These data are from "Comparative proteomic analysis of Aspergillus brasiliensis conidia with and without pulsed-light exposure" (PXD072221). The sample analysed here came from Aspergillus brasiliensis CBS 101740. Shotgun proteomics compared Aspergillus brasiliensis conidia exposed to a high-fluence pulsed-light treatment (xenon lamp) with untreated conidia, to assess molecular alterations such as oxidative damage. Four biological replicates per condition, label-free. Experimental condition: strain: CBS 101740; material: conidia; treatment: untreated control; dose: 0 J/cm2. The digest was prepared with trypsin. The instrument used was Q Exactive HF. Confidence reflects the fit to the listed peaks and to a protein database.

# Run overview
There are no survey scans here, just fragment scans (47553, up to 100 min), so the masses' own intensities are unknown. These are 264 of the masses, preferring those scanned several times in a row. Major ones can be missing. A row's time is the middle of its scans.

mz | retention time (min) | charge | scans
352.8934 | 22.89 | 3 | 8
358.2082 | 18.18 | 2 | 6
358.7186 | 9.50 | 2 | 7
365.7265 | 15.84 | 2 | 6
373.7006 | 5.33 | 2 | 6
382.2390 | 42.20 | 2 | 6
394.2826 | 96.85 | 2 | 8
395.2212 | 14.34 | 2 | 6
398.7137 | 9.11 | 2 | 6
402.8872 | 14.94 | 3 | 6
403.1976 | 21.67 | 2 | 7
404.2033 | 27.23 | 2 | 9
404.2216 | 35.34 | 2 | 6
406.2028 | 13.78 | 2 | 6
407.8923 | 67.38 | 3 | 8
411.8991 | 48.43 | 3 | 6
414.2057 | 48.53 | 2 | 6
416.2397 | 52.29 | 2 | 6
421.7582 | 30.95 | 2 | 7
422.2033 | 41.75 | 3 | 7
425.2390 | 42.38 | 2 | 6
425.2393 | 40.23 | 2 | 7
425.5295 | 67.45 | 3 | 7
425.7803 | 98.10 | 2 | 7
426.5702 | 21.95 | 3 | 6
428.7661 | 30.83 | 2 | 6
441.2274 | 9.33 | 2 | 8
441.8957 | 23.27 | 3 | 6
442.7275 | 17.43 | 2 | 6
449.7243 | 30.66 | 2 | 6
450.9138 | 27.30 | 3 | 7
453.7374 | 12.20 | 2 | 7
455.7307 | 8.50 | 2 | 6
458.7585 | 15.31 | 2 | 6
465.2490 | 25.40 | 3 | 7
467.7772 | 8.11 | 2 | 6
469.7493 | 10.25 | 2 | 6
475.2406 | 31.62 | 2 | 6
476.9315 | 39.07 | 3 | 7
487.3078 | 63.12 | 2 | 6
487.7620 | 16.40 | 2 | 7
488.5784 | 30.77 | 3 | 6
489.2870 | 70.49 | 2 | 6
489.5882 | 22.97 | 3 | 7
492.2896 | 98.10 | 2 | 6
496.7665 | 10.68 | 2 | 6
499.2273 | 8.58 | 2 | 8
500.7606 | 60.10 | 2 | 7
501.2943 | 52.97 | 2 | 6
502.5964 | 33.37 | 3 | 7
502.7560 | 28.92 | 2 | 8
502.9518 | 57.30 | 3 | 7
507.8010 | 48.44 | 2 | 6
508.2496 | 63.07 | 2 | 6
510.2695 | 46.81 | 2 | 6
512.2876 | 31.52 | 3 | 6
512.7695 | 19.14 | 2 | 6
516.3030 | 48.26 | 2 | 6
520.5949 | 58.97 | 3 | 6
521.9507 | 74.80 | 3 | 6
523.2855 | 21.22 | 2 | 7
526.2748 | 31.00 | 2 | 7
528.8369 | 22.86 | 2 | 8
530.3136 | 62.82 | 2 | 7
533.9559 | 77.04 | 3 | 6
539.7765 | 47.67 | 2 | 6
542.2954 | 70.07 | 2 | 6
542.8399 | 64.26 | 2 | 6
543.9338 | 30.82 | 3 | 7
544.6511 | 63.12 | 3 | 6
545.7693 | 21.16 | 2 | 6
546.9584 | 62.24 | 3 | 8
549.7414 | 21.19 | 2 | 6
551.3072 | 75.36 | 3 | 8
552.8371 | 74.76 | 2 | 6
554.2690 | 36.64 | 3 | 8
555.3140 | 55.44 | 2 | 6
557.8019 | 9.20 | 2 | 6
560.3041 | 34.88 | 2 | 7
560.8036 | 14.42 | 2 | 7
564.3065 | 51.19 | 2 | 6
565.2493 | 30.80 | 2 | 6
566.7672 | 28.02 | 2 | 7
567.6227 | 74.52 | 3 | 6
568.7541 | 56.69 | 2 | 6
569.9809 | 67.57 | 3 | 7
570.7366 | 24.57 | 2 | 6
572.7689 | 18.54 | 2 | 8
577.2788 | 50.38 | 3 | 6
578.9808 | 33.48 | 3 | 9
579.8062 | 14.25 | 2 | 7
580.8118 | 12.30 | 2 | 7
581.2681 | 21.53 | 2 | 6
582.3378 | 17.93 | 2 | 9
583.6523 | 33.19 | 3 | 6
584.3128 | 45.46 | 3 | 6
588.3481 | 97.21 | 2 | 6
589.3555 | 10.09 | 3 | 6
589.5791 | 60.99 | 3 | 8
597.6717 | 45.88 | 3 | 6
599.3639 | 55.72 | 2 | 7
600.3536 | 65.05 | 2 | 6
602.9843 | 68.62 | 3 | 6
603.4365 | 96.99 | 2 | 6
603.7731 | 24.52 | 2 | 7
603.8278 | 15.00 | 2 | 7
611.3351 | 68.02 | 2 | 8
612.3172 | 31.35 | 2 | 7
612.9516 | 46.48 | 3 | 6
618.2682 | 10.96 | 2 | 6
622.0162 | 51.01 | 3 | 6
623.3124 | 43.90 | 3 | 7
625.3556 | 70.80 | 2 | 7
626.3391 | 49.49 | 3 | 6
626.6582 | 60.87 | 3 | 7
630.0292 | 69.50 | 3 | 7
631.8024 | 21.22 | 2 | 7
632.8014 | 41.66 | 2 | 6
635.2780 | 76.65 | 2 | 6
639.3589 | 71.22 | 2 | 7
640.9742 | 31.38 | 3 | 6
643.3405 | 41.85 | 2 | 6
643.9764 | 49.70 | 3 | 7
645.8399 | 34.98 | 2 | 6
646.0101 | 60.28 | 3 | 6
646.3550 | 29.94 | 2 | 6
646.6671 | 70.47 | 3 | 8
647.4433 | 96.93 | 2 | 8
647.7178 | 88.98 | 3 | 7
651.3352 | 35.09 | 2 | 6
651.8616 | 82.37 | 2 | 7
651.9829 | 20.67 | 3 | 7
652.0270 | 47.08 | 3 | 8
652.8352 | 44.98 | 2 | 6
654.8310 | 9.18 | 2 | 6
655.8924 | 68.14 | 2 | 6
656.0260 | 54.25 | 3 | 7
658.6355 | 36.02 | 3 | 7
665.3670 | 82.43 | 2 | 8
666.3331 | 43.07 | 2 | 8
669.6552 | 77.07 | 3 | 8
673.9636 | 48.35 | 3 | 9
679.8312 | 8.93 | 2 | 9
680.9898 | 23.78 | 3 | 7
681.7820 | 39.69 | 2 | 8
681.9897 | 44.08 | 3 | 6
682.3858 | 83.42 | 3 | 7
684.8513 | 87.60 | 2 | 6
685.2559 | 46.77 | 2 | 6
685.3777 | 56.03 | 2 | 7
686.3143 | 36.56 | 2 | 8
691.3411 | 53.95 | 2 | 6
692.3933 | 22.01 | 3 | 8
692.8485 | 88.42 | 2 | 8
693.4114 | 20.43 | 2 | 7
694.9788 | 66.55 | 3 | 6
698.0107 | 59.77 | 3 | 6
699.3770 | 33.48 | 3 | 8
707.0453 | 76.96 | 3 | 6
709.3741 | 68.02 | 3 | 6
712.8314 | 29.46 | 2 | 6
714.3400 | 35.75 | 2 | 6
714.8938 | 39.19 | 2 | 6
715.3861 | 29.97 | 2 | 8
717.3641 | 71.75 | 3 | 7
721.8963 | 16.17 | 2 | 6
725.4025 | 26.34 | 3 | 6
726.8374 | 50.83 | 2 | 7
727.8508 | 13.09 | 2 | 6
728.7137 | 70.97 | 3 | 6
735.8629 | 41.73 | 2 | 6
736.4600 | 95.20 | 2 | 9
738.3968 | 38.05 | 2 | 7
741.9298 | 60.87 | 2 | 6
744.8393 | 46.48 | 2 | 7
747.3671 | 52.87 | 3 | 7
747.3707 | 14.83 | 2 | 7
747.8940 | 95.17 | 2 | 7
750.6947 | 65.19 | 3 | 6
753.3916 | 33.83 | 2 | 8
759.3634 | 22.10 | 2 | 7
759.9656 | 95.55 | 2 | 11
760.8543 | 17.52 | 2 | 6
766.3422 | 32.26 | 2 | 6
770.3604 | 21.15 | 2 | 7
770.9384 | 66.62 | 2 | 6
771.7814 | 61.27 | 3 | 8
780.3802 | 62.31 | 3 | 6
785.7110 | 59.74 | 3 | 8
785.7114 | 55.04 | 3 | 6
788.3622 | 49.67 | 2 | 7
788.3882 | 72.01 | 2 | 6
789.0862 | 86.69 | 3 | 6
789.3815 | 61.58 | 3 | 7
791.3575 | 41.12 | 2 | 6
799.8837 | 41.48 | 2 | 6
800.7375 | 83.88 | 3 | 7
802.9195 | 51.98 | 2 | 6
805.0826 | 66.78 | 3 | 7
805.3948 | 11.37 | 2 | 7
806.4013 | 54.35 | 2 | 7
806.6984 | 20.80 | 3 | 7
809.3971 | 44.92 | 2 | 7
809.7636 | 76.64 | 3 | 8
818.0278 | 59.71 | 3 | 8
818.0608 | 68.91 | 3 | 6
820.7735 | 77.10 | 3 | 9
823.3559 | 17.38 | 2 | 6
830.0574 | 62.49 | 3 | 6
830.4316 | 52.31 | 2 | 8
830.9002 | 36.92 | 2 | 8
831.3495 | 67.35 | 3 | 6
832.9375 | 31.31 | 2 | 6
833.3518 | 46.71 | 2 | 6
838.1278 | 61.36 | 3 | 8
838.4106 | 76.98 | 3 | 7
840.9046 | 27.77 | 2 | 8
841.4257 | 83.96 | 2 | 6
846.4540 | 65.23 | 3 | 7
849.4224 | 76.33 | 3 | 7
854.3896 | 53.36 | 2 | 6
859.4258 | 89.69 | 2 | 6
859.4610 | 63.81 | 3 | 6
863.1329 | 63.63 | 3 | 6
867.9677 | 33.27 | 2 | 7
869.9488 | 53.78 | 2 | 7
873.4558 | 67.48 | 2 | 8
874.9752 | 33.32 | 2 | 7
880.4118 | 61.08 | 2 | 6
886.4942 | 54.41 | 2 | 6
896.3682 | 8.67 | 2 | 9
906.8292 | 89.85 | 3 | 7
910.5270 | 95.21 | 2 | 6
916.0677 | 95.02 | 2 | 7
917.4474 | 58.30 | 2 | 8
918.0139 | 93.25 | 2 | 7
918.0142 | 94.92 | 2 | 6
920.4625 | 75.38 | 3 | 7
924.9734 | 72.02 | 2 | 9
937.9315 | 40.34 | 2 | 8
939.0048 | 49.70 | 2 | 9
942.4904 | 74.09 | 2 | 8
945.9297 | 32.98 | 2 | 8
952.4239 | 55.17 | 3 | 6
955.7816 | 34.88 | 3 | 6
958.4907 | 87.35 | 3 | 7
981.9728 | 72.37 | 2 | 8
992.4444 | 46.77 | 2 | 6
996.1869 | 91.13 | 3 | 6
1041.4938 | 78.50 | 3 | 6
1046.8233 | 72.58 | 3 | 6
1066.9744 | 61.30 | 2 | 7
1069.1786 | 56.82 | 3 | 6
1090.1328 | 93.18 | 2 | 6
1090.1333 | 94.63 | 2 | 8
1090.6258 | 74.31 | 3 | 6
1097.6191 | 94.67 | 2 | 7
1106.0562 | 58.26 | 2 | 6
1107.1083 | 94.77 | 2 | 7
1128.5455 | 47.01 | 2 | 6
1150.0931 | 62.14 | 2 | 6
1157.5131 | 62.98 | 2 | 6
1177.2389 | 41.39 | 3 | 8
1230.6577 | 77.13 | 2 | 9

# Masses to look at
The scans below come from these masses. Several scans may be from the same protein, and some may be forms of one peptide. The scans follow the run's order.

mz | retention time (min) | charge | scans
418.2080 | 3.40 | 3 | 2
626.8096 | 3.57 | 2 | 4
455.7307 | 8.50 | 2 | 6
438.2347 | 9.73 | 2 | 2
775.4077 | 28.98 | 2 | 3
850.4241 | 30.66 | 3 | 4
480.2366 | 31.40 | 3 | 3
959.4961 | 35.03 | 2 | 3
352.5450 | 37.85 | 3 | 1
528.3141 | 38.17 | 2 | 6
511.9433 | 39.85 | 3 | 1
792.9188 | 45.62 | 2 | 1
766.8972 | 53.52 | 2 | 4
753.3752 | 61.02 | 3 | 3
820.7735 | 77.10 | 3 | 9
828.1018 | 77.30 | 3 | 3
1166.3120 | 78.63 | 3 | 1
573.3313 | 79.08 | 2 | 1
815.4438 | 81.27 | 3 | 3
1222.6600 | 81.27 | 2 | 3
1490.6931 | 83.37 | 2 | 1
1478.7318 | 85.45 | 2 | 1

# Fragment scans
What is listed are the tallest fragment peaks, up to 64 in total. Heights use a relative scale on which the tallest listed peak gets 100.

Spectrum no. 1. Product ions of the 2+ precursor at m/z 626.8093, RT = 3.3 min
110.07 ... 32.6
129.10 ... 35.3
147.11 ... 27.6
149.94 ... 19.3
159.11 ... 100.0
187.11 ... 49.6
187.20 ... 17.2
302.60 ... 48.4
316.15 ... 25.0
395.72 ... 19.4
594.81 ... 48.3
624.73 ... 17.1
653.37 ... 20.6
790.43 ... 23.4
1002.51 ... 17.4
Explained peaks: 147.11 y1, 653.37 y5, 790.43 y6, 395.72 y6^2, 187.11 b2, 316.15 b3, 129.10 y1-H2O, 1002.51 y8-CH4SO, 159.11 a2, 594.81 p-CH4SO^2, 110.07 imm. H
Putative peptide: SVEM[+15.9949]HHQQLK (secure, 99%)
Source protein: Elongation factor 1-alpha (ASPBRDRAFT_180763, A0A1L9UG37)

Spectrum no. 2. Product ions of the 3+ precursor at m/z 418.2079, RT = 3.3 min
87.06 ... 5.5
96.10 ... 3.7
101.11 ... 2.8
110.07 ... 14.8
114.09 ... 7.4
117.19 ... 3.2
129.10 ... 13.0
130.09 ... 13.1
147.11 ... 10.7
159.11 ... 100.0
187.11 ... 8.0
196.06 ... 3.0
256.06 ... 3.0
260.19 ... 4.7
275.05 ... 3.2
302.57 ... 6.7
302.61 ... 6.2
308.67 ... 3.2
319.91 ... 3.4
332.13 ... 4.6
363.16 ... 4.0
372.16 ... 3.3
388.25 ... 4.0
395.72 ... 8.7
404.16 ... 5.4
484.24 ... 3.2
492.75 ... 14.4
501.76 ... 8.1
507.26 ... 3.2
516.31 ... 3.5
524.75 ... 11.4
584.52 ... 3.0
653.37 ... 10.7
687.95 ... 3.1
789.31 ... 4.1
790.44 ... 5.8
Same neutral mass as scan 1, in a different charge state and at about the same time. Recurring here: that scan's b2, y1, y5, y6 and y6^2.
Explained peaks: 147.11 y1, 260.19 y2, 388.25 y3, 516.31 y4, 653.37 y5, 790.44 y6, 395.72 y6^2, 187.11 b2, 129.10 y1-H2O, 130.09 y1-NH3, 524.75 y8-H2O^2, 159.11 a2, 507.26 internal HQQL, 101.11 imm. K, 110.07 imm. H
Putative peptide: SVEM[+15.9949]HHQQLK (secure, 99%)
Source protein: Elongation factor 1-alpha (ASPBRDRAFT_180763, A0A1L9UG37)

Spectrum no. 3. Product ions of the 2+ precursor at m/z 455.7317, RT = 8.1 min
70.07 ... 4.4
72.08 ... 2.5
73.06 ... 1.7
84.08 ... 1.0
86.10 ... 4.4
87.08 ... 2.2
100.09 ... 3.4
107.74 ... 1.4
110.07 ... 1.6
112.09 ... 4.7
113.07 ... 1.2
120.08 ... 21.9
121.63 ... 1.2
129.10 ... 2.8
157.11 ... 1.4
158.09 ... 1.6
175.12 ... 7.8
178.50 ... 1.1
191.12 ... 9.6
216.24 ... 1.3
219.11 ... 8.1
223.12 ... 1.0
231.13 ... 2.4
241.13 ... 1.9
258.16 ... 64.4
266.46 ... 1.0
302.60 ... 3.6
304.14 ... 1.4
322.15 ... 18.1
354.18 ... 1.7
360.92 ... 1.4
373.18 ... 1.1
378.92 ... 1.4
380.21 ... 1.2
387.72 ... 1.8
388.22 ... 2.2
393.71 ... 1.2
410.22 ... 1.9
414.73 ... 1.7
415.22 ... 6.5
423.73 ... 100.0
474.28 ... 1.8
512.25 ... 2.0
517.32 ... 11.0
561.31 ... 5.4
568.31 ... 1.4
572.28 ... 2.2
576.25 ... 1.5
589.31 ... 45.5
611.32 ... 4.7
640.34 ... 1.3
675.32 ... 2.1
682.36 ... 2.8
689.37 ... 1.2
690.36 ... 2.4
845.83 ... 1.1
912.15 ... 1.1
Explained peaks: 175.12 y1, 322.15 y2, 219.11 b2, 474.28 b4, 589.31 b5, 157.11 y1-H2O, 158.09 y1-NH3, 258.16 y2-CH4SO, 304.14 y2-H2O, 373.18 y3-CH4SO, 576.25 y4-NH3, 675.32 y5-NH3, 191.12 a2, 561.31 a5, 423.73 p-CH4SO^2, 72.08 imm. V, 112.09 imm. R-NH3, 120.08 imm. F
Putative peptide: FAVRDM[+15.9949]R (probable, 95%)
Source protein: Elongation factor 1-alpha (ASPBRDRAFT_180763, A0A1L9UG37)

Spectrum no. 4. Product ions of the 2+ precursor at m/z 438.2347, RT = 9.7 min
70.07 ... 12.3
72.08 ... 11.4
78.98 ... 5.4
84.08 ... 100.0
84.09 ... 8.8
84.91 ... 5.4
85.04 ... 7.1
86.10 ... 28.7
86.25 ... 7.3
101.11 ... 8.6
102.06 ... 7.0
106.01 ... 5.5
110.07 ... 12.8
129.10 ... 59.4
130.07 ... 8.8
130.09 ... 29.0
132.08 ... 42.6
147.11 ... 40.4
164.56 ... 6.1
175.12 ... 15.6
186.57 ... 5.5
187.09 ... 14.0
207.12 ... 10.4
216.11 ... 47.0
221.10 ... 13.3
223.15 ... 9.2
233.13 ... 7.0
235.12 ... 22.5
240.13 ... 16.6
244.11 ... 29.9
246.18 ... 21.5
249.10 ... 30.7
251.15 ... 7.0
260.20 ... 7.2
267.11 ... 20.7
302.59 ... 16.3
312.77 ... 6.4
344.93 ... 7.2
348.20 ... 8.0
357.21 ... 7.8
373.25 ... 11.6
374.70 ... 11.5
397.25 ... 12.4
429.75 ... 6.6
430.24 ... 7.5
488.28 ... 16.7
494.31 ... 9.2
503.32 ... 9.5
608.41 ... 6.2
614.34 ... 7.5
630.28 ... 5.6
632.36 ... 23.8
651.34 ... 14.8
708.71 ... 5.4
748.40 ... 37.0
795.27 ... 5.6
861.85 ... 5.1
Explained peaks: 147.11 y1, 246.18 y2, 503.32 y4, 632.36 y5, 244.11 b2, 630.28 b5, 129.10 y1-H2O, 130.09 y1-NH3, 357.21 y3-H2O, 216.11 a2, 72.08 imm. V, 84.08 imm. K-NH3, 101.11 imm. K, 102.06 imm. E
Putative peptide: GWEKEVK (probable, 95%)
Source protein: Elongation factor 1-alpha (ASPBRDRAFT_180763, A0A1L9UG37)
Looks chimeric with: KPYDVVR (2+), giving 175.12 y1, 373.25 y3, 488.28 y4, 651.34 y5, 748.40 y6

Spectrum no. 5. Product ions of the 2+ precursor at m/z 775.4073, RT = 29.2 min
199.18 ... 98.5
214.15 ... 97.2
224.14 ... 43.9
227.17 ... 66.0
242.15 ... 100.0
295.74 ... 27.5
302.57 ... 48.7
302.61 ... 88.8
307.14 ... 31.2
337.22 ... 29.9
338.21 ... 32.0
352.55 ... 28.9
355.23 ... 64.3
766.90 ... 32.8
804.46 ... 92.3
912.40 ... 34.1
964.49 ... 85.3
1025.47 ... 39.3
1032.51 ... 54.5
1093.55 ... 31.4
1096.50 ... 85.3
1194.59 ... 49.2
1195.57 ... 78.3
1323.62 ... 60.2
Explained peaks: 307.14 y2, 912.40 y7, 1025.47 y8, 1096.50 y9, 1195.57 y10, 242.15 b2, 355.23 b3, 1032.51 y9-CH4SO, 224.14 b2-H2O, 337.22 b3-H2O, 338.21 b3-NH3, 214.15 a2, 766.90 p-NH3^2, 199.18 internal LI-CO, 227.17 internal LI
Putative peptide: QLIVALNKM[+15.9949]DTC[+57.0215]K (secure, 99%)
Source protein: Elongation factor 1-alpha (ASPBRDRAFT_180763, A0A1L9UG37)

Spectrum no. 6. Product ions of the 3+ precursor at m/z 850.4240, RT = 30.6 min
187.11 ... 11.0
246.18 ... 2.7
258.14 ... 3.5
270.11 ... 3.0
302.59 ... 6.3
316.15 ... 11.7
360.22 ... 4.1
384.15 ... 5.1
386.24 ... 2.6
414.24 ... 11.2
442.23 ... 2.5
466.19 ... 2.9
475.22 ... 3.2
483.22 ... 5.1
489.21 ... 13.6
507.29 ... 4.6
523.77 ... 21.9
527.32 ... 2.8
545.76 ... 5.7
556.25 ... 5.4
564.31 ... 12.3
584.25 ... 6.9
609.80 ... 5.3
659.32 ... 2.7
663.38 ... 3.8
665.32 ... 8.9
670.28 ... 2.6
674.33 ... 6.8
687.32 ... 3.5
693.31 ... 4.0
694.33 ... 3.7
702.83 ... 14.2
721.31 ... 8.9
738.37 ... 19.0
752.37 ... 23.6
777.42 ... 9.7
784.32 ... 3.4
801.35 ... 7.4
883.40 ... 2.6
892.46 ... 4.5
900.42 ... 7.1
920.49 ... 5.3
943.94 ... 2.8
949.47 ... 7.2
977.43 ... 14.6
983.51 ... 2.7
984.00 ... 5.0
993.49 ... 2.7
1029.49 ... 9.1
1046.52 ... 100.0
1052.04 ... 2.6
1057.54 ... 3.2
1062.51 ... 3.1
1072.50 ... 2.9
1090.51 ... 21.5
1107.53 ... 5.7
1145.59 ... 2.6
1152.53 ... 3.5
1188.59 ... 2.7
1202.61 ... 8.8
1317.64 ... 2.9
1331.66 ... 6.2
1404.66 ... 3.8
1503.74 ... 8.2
Explained peaks: 246.18 y2, 360.22 y3, 507.29 y4, 564.31 y5, 663.38 y6, 777.42 y7, 892.46 y8, 949.47 y9, 1046.52 y10, 523.77 y10^2, 1145.59 y11, 1202.61 y12, 1331.66 y13, 983.51 y18^2, 1052.04 y19^2, 187.11 b2, 316.15 b3, 584.25 b5, 721.31 b6, 977.43 b8, 489.21 b8^2, 1090.51 b9, 545.76 b9^2, 609.80 b10^2, 674.33 b11^2, 1404.66 b12, 702.83 b12^2, 1503.74 b13, 752.37 b13^2, 943.94 b17^2, 993.49 b18^2, 1152.53 b21^2, 1029.49 y10-NH3, 1072.50 b9-H2O, 665.32 b11-H2O^2, 694.33 b12-NH3^2, 556.25 a5, 693.31 a6, 1062.51 a9, 258.14 internal KE, 270.11 internal PGD, 384.15 internal PGDN, 414.24 internal KEGV, 483.22 internal PGDNV
Putative peptide: SVEMHHQQLKEGVPGDNVGFNVK (secure, 99%)
Source protein: Elongation factor 1-alpha (ASPBRDRAFT_180763, A0A1L9UG37)

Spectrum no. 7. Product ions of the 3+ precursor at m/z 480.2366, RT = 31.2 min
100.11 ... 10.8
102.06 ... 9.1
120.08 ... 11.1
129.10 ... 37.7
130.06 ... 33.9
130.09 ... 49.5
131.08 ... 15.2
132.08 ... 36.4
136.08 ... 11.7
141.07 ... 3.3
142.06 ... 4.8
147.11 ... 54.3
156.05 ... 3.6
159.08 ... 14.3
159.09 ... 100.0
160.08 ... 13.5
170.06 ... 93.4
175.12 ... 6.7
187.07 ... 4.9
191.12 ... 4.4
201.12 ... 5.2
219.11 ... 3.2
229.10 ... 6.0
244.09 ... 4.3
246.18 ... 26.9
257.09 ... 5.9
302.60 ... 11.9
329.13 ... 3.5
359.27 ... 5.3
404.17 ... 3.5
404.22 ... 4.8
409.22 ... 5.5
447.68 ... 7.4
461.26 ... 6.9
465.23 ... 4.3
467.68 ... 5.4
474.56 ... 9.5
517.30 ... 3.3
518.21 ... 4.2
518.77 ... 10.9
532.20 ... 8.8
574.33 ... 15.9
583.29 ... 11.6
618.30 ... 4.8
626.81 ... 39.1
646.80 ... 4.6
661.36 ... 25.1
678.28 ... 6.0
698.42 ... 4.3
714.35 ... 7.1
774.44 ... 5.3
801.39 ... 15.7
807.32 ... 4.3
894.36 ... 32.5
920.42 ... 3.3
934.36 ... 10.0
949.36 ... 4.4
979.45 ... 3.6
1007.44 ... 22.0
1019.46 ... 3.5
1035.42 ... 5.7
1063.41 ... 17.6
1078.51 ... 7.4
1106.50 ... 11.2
Explained peaks: 147.11 y1, 246.18 y2, 359.27 y3, 461.26 y7^2, 518.77 y8^2, 583.29 y9^2, 626.81 y10^2, 646.80 b10^2, 129.10 y1-H2O, 130.09 y1-NH3, 618.30 y10-NH3^2, 329.13 b5-NH3^2, 934.36 b7-NH3, 467.68 b7-NH3^2, 1063.41 b8-NH3, 532.20 b8-NH3^2, 474.56 p-NH3^3, 244.09 internal NE, 102.06 imm. E, 136.08 imm. Y, 159.09 imm. W
Putative peptide: WSEDRYNEIVK (secure, 99%)
Source protein: Elongation factor 1-alpha (ASPBRDRAFT_180763, A0A1L9UG37)

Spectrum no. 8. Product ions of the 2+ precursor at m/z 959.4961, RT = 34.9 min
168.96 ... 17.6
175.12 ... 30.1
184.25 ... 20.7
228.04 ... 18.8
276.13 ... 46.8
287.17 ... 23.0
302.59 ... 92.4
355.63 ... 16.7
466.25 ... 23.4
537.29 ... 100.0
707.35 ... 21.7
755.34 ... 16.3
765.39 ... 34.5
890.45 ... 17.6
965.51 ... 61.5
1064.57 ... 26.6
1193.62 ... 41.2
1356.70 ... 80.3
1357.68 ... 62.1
Explained peaks: 175.12 y1, 466.25 y4, 537.29 y5, 765.39 y7, 965.51 y9, 1064.57 y10, 1193.62 y11, 1356.70 y12, 276.13 b2, 707.35 b6-H2O, 287.17 internal TGK
Putative peptide: FQTGKYEVTVIDAPGHR (secure, 99%)
Source protein: Elongation factor 1-alpha (ASPBRDRAFT_180763, A0A1L9UG37)

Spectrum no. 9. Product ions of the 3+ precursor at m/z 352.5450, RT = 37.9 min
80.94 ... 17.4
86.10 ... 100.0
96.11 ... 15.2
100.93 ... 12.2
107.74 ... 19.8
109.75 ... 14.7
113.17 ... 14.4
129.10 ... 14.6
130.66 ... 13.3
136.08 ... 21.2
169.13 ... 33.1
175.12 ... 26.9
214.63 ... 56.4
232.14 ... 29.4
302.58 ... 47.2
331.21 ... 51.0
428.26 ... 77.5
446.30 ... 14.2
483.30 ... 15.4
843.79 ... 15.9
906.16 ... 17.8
Explained peaks: 175.12 y1, 232.14 y2, 331.21 y3, 428.26 y4, 214.63 y4^2, 86.10 imm. L/I
Putative peptide: ISGIGTVPVGR (probable, 90%)
Source protein: Elongation factor 1-alpha (ASPBRDRAFT_180763, A0A1L9UG37)

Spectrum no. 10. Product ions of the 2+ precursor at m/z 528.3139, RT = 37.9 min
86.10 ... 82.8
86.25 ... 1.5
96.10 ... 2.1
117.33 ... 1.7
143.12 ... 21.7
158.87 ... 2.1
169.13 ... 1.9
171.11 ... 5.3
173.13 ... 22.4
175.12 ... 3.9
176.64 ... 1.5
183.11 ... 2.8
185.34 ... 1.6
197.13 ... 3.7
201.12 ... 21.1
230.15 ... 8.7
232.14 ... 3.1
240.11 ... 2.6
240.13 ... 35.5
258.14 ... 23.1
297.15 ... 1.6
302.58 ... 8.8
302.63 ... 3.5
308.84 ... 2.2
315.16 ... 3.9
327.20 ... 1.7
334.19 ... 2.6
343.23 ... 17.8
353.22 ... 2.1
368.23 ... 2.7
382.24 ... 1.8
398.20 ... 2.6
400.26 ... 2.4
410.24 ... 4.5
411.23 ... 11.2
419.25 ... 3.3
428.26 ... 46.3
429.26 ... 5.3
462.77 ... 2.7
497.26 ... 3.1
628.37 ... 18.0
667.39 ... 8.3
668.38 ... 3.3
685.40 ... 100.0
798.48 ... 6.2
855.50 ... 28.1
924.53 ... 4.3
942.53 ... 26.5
The same neutral mass as scan 9, at another charge and at about the same time. Shared peaks include scan 9's y1, y2 and y4.
Explained peaks: 175.12 y1, 232.14 y2, 428.26 y4, 685.40 y7, 798.48 y8, 855.50 y9, 942.53 y10, 201.12 b2, 258.14 b3, 411.23 y4-NH3, 667.39 y7-H2O, 668.38 y7-NH3, 334.19 y7-H2O^2, 419.25 y9-H2O^2, 924.53 y10-H2O, 462.77 y10-H2O^2, 183.11 b2-H2O, 240.13 b3-H2O, 353.22 b4-H2O, 410.24 b5-H2O, 173.13 a2, 230.15 a3, 143.12 internal GI-CO, 169.13 internal VP-CO, 171.11 internal GI, 197.13 internal VP, 315.16 internal SGIG, 86.10 imm. L/I
Putative peptide: ISGIGTVPVGR (secure, 99%)
Source protein: Elongation factor 1-alpha (ASPBRDRAFT_180763, A0A1L9UG37)

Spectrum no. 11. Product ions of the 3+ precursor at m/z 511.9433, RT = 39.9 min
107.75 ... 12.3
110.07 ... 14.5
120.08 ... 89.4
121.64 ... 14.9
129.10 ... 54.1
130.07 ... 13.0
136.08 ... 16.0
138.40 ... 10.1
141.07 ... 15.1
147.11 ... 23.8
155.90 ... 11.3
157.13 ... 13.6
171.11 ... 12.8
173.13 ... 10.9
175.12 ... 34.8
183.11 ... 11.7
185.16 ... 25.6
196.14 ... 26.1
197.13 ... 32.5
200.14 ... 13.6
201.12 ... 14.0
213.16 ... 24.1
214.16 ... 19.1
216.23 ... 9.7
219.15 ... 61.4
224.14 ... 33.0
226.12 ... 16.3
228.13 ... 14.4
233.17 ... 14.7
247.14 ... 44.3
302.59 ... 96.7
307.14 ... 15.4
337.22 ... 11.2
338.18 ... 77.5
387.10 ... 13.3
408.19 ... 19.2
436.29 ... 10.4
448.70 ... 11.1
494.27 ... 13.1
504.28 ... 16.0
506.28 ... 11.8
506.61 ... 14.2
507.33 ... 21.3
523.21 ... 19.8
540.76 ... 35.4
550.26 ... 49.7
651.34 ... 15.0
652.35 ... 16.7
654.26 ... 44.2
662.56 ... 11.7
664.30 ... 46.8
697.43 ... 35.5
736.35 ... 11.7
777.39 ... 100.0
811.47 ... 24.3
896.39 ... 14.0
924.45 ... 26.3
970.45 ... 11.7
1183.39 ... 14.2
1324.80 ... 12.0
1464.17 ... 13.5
Explained peaks: 147.11 y1, 307.14 y2, 408.19 y3, 523.21 y4, 654.26 y5, 896.39 y7, 448.70 y7^2, 540.76 y9^2, 129.10 y1-H2O, 224.14 b2-H2O, 337.22 b3-H2O, 436.29 b4-H2O, 507.33 b5-H2O, 214.16 a2
Putative peptide: QLIVALNKMDTC[+57.0215]K (secure, 99%)
Source protein: Elongation factor 1-alpha (ASPBRDRAFT_180763, A0A1L9UG37)
Looks chimeric with: VFLNPDYR (2+), giving 175.12 y1, 247.14 b2, 338.18 y2, 550.26 y4, 664.30 y5, 777.39 y6, 924.45 y7

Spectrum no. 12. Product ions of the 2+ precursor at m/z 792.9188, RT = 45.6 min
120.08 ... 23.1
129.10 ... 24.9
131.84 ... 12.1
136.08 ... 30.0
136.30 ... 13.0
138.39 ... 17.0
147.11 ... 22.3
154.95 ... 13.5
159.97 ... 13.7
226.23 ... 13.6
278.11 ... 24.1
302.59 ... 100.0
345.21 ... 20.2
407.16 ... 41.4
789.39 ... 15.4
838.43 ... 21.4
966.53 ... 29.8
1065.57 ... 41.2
Explained peaks: 147.11 y1, 838.43 y7, 966.53 y8, 278.11 b2, 407.16 b3, 129.10 y1-H2O, 120.08 imm. F, 136.08 imm. Y
Putative peptide: YNEIVKETSNFIK (secure, 99%)
Source protein: Elongation factor 1-alpha (ASPBRDRAFT_180763, A0A1L9UG37)

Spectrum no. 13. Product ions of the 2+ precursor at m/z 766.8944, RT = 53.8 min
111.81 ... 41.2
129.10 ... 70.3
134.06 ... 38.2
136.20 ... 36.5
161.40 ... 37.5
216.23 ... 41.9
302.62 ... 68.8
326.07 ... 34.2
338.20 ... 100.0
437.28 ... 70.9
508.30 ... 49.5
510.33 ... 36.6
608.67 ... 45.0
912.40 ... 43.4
Explained peaks: 912.40 y7, 338.20 b3, 437.28 b4, 508.30 b5, 129.10 y1-H2O
Putative peptide: [-17.0265]-QLIVALNKM[+15.9949]DTC[+57.0215]K (probable, 90%)
Source protein: Elongation factor 1-alpha (ASPBRDRAFT_180763, A0A1L9UG37)

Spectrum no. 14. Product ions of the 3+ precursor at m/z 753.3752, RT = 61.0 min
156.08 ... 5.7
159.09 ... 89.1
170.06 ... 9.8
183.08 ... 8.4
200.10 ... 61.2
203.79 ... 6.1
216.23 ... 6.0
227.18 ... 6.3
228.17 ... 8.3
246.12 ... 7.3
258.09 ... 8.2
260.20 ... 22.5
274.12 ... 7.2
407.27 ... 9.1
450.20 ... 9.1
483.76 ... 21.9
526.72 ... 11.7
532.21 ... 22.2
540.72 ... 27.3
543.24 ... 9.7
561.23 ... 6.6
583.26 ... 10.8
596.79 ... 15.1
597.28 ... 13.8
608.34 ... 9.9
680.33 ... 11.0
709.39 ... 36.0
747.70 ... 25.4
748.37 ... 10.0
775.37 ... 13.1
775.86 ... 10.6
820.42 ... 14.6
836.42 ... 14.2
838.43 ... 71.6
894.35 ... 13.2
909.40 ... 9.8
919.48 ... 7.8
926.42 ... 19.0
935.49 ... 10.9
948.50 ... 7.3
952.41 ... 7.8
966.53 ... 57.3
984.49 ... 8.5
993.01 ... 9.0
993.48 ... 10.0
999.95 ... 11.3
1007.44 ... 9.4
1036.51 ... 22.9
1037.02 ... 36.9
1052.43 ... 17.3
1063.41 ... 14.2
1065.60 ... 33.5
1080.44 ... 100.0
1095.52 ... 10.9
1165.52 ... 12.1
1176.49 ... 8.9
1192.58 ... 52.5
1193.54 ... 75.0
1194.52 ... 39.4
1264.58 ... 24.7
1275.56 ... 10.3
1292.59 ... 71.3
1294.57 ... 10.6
Compared with scan 12, this peptide measures about 673.28 Da heavier. Shared peaks include scan 12's y7 and y8. Moved by the same mass: scan 12's b3 to 1080.44 (b8 here).
Explained peaks: 260.20 y2, 407.27 y3, 608.34 y5, 709.39 y6, 838.43 y7, 966.53 y8, 483.76 y8^2, 1065.60 y9, 993.01 y16^2, 274.12 b2, 1080.44 b8, 540.72 b8^2, 1193.54 b9, 1292.59 b10, 775.37 b12^2, 926.42 b15^2, 820.42 y7-H2O, 919.48 y15-H2O^2, 984.49 y16-NH3^2, 1063.41 b8-NH3, 532.21 b8-NH3^2, 1176.49 b9-NH3, 1275.56 b10-NH3, 246.12 a2, 1165.52 a9, 747.70 p-NH3^3, 228.17 internal VK, 450.20 internal TSNF, 159.09 imm. W
Putative peptide: WSEDRYNEIVKETSNFIK (secure, 99%)
Source protein: Elongation factor 1-alpha (ASPBRDRAFT_180763, A0A1L9UG37)

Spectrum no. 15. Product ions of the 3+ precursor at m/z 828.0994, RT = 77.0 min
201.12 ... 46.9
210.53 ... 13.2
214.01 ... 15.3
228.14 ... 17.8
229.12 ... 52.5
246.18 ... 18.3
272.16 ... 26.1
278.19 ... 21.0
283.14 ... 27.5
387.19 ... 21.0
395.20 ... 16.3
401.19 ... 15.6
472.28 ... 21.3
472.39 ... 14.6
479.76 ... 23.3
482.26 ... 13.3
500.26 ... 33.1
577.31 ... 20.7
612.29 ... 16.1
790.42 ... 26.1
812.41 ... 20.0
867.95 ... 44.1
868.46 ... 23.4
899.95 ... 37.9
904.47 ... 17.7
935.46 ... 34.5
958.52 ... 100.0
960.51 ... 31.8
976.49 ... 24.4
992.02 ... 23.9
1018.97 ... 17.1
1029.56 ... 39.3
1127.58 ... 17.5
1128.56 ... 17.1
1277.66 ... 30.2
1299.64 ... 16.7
Explained peaks: none made
Putative peptide: no confident match

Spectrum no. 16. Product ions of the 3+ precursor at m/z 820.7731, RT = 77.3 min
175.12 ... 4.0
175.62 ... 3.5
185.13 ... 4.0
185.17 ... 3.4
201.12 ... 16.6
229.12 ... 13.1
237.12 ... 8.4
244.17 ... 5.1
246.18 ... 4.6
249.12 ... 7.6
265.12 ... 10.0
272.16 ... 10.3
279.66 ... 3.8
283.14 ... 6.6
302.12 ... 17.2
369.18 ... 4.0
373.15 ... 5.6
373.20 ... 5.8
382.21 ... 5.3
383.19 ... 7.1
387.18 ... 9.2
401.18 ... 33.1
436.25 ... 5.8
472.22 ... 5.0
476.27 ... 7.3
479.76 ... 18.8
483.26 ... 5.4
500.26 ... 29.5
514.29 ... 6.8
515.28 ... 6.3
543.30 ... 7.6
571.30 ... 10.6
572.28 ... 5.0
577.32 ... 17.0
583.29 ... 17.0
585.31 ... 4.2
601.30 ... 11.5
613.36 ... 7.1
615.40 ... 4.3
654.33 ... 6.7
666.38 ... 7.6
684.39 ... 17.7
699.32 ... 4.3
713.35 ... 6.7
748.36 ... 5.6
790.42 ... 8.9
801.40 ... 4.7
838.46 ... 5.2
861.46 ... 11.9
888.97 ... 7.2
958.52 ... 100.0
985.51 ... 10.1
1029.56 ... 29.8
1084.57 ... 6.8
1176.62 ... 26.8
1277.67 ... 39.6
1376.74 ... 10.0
Explained peaks: 246.18 y2, 476.27 y4, 577.32 y5, 790.42 y7, 861.46 y8, 958.52 y9, 479.76 y9^2, 1029.56 y10, 515.28 y10^2, 1176.62 y11, 1277.67 y12, 1376.74 y13, 888.97 y17^2, 229.12 b2, 387.18 b4, 500.26 b5, 613.36 b6, 684.39 b7, 838.46 b9, 985.51 b10, 1084.57 b11, 369.18 b4-H2O, 666.38 b7-H2O, 201.12 a2, 185.13 internal IA, 249.12 internal TF, 272.16 internal TGI, 283.14 internal PAN, 302.12 internal PGM[+15.9949], 373.15 internal APGM[+15.9949], 382.21 internal PANV, 401.18 internal PGM[+15.9949]V, 483.26 internal PANVT, 601.30 internal PGM[+15.9949]VVT
Putative peptide: VETGIIAPGM[+15.9949]VVTFAPANVTTEVK (secure, 99%)
Source protein: Elongation factor 1-alpha (ASPBRDRAFT_180763, A0A1L9UG37)

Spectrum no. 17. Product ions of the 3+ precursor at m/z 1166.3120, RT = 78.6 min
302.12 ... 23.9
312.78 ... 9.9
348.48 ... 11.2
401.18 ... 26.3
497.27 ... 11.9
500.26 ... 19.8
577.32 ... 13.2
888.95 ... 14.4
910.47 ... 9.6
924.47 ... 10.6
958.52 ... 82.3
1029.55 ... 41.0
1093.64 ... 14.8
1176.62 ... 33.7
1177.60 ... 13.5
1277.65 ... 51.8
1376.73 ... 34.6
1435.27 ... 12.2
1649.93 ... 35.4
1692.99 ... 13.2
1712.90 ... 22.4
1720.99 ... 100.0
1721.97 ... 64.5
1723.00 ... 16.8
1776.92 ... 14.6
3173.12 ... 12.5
Relative to scan 16, the neutral mass is about 1036.62 Da heavier. The peaks in common include scan 16's y5, y9, y10, y11, y12, y13 and y17^2. Shifted by that mass: scan 16's b7 to 1720.99 (b18 here).
Explained peaks: 577.32 y5, 958.52 y9, 1029.55 y10, 1176.62 y11, 1277.65 y12, 1376.73 y13, 1776.92 y17, 888.95 y17^2, 924.47 y18^2, 1435.27 y28^2, 1649.93 b17, 1720.99 b18, 1692.99 a18, 302.12 internal PGM[+15.9949], 401.18 internal PGM[+15.9949]V
Putative peptide: ISGIGTVPVGRVETGIIAPGM[+15.9949]VVTFAPANVTTEVK (uncertain, 60%)
Source protein: Elongation factor 1-alpha (ASPBRDRAFT_180763, A0A1L9UG37), if the peptide is right

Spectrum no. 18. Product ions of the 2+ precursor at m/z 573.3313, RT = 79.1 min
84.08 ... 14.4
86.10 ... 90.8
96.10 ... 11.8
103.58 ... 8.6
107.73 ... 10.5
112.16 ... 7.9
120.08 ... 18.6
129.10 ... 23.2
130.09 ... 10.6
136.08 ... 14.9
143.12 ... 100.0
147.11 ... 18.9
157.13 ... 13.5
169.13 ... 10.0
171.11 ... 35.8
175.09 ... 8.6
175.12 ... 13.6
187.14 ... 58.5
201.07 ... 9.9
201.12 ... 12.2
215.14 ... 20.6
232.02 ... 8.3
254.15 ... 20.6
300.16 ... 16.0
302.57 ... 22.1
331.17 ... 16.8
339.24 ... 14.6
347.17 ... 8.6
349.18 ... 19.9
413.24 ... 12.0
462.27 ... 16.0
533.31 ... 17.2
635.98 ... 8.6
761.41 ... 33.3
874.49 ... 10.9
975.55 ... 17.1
Explained peaks: 147.11 y1, 349.18 y2, 462.27 y3, 533.31 y4, 761.41 y6, 874.49 y7, 975.55 y8, 171.11 b2, 129.10 y1-H2O, 130.09 y1-NH3, 331.17 y2-H2O, 254.15 b3-H2O, 143.12 a2, 187.14 internal IT-CO, 215.14 internal IT, 300.16 internal DIA, 413.24 internal IDIA, 84.08 imm. K-NH3, 86.10 imm. L/I
Putative peptide: GITIDIALW[+15.9949]K (probable, 90%)
Source protein: Elongation factor 1-alpha (ASPBRDRAFT_180763, A0A1L9UG37)

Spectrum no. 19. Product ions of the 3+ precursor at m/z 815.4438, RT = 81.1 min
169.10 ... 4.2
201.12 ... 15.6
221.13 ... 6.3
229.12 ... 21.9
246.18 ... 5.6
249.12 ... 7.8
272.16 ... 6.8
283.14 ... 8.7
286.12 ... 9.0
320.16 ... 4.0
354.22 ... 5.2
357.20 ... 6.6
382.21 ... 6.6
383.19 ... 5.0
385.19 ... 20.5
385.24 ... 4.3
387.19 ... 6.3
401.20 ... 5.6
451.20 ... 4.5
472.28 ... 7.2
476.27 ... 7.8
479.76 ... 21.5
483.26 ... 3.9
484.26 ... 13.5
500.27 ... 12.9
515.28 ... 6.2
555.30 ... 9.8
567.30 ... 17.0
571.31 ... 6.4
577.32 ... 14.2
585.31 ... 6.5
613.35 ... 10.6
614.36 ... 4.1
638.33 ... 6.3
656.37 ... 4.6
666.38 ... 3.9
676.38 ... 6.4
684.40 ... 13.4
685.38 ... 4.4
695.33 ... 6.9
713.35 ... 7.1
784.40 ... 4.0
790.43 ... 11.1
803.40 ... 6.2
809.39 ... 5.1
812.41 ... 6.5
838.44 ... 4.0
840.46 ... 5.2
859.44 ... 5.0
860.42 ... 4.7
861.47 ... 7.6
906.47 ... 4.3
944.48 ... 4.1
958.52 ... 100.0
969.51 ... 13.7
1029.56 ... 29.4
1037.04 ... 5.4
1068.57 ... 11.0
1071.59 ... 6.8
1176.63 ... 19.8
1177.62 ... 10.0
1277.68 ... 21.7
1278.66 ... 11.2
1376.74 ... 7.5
Relative to scan 16, the neutral mass is about 15.99 Da lighter. Shared peaks include scan 16's y8, y9, y9^2, y10, y10^2, y11, y12 and y13. Moved by the same mass: that scan's b10 to 969.51, b11 to 1068.57.
Explained peaks: 246.18 y2, 476.27 y4, 577.32 y5, 676.38 y6, 790.43 y7, 861.47 y8, 958.52 y9, 479.76 y9^2, 1029.56 y10, 515.28 y10^2, 1176.63 y11, 1277.68 y12, 1376.74 y13, 229.12 b2, 387.19 b4, 500.27 b5, 613.35 b6, 684.40 b7, 969.51 b10, 1068.57 b11, 666.38 b7-H2O, 201.12 a2, 472.28 a5, 169.10 internal AP, 221.13 internal TF-CO, 249.12 internal TF, 272.16 internal TGI, 283.14 internal PAN, 286.12 internal PGM, 320.16 internal TFA, 382.21 internal PANV, 385.19 internal PGMV, 385.24 internal TGII, 401.20 internal ETGI, 483.26 internal PANVT, 484.26 internal PGMVV
Putative peptide: VETGIIAPGMVVTFAPANVTTEVK (secure, 99%)
Source protein: Elongation factor 1-alpha (ASPBRDRAFT_180763, A0A1L9UG37)

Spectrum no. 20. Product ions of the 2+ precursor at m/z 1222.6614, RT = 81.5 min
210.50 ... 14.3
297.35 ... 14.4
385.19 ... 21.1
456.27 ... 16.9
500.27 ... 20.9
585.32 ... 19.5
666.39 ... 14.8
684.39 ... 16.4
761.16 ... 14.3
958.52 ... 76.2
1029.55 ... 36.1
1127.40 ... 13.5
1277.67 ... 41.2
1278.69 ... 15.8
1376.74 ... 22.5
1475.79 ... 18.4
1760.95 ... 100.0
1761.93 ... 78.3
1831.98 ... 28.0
The same neutral mass as scan 19, in a different charge state and at about the same time. Recurring here: scan 19's b5, b7, y9, y10, y12 and y13.
Explained peaks: 958.52 y9, 1029.55 y10, 1277.67 y12, 1376.74 y13, 1475.79 y14, 1760.95 y17, 1831.98 y18, 500.27 b5, 684.39 b7, 666.39 b7-H2O, 385.19 internal PGMV
Putative peptide: VETGIIAPGMVVTFAPANVTTEVK (probable, 90%)
Source protein: Elongation factor 1-alpha (ASPBRDRAFT_180763, A0A1L9UG37)

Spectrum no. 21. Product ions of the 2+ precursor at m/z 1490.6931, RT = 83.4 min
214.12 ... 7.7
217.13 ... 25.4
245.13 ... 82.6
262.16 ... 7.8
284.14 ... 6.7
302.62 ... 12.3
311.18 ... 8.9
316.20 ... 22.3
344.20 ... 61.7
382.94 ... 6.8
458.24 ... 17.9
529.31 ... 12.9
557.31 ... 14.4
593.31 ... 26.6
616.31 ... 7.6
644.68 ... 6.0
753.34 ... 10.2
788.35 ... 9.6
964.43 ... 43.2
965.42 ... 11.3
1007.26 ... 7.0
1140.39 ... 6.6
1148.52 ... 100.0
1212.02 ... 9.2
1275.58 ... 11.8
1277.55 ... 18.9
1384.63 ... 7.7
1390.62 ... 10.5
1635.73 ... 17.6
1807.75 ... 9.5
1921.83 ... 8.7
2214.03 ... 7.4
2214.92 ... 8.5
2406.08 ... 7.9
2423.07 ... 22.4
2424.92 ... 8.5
Explained peaks: 593.31 y4, 753.34 y5, 964.43 y7, 1148.52 y9, 1277.55 y10, 1390.62 y11, 1635.73 y13, 1807.75 y15, 1921.83 y16, 2423.07 y21, 1212.02 y21^2, 214.12 b2, 311.18 b3, 458.24 b4, 557.31 b5, 2406.08 y21-NH3, 529.31 a5, 217.13 internal PF-CO, 245.13 internal PF, 284.14 internal PW, 344.20 internal VPF, 616.31 internal PISGFN
Putative peptide: NVPFVPISGFNGDNMLEPSPNC[+57.0215]PWYK selected as M+1 (secure, 99%)
Source protein: Elongation factor 1-alpha (ASPBRDRAFT_180763, A0A1L9UG37)

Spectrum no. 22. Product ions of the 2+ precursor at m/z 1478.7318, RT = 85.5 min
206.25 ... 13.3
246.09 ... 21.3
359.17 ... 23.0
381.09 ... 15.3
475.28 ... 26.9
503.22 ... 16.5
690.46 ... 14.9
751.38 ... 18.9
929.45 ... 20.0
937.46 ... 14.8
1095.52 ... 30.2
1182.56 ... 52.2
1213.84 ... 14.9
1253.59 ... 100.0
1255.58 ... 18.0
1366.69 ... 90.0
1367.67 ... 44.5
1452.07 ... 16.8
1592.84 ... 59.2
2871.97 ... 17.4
Explained peaks: 475.28 y5, 751.38 y7, 937.46 y9, 1095.52 y11, 1182.56 y12, 1253.59 y13, 1366.69 y14, 1592.84 y16, 246.09 b2, 359.17 b3
Putative peptide: NMITGTSQADC[+57.0215]AILIIASGTGEFEAGISK selected as M+1 (probable, 90%)
Source protein: Elongation factor 1-alpha (ASPBRDRAFT_180763, A0A1L9UG37)

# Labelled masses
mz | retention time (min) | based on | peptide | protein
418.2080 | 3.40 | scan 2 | SVEM[+15.9949]HHQQLK | Elongation factor 1-alpha (A0A1L9UG37)
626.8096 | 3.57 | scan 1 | SVEM[+15.9949]HHQQLK | Elongation factor 1-alpha (A0A1L9UG37)
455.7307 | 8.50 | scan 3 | FAVRDM[+15.9949]R | Elongation factor 1-alpha (A0A1L9UG37)
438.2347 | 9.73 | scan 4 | GWEKEVK | Elongation factor 1-alpha (A0A1L9UG37)
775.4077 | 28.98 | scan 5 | QLIVALNKM[+15.9949]DTC[+57.0215]K | Elongation factor 1-alpha (A0A1L9UG37)
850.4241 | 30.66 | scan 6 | SVEMHHQQLKEGVPGDNVGFNVK | Elongation factor 1-alpha (A0A1L9UG37)
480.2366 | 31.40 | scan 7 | WSEDRYNEIVK | Elongation factor 1-alpha (A0A1L9UG37)
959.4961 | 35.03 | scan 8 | FQTGKYEVTVIDAPGHR | Elongation factor 1-alpha (A0A1L9UG37)
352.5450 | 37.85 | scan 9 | ISGIGTVPVGR | Elongation factor 1-alpha (A0A1L9UG37)
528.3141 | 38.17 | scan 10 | ISGIGTVPVGR | Elongation factor 1-alpha (A0A1L9UG37)
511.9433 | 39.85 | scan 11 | QLIVALNKMDTC[+57.0215]K | Elongation factor 1-alpha (A0A1L9UG37)
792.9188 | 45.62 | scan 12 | YNEIVKETSNFIK | Elongation factor 1-alpha (A0A1L9UG37)
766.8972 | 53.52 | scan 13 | [-17.0265]-QLIVALNKM[+15.9949]DTC[+57.0215]K | Elongation factor 1-alpha (A0A1L9UG37)
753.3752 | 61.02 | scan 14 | WSEDRYNEIVKETSNFIK | Elongation factor 1-alpha (A0A1L9UG37)
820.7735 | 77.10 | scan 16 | VETGIIAPGM[+15.9949]VVTFAPANVTTEVK | Elongation factor 1-alpha (A0A1L9UG37)
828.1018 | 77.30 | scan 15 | unknown | -
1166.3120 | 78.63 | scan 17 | ISGIGTVPVGRVETGIIAPGM[+15.9949]VVTFAPANVTTEVK (uncertain) | Elongation factor 1-alpha (A0A1L9UG37), if the peptide is right
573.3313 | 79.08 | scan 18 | GITIDIALW[+15.9949]K | Elongation factor 1-alpha (A0A1L9UG37)
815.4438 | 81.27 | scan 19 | VETGIIAPGMVVTFAPANVTTEVK | Elongation factor 1-alpha (A0A1L9UG37)
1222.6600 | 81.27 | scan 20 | VETGIIAPGMVVTFAPANVTTEVK | Elongation factor 1-alpha (A0A1L9UG37)
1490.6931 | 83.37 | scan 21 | NVPFVPISGFNGDNMLEPSPNC[+57.0215]PWYK selected as M+1 | Elongation factor 1-alpha (A0A1L9UG37)
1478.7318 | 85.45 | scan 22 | NMITGTSQADC[+57.0215]AILIIASGTGEFEAGISK selected as M+1 | Elongation factor 1-alpha (A0A1L9UG37)

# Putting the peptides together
- Scans 1, 2, 3, 4, 5, 6, 7, 8, 9, 10, 11, 12, 13, 14, 16, 18, 19, 20, 21 and 22: 14 peptides of Elongation factor 1-alpha (ASPBRDRAFT_180763, A0A1L9UG37). These scans cover residues 71-97, 102-130, 148-178, 186-218, 255-312 and 423-429 of its 460 residues. Scan 17 may belong here too.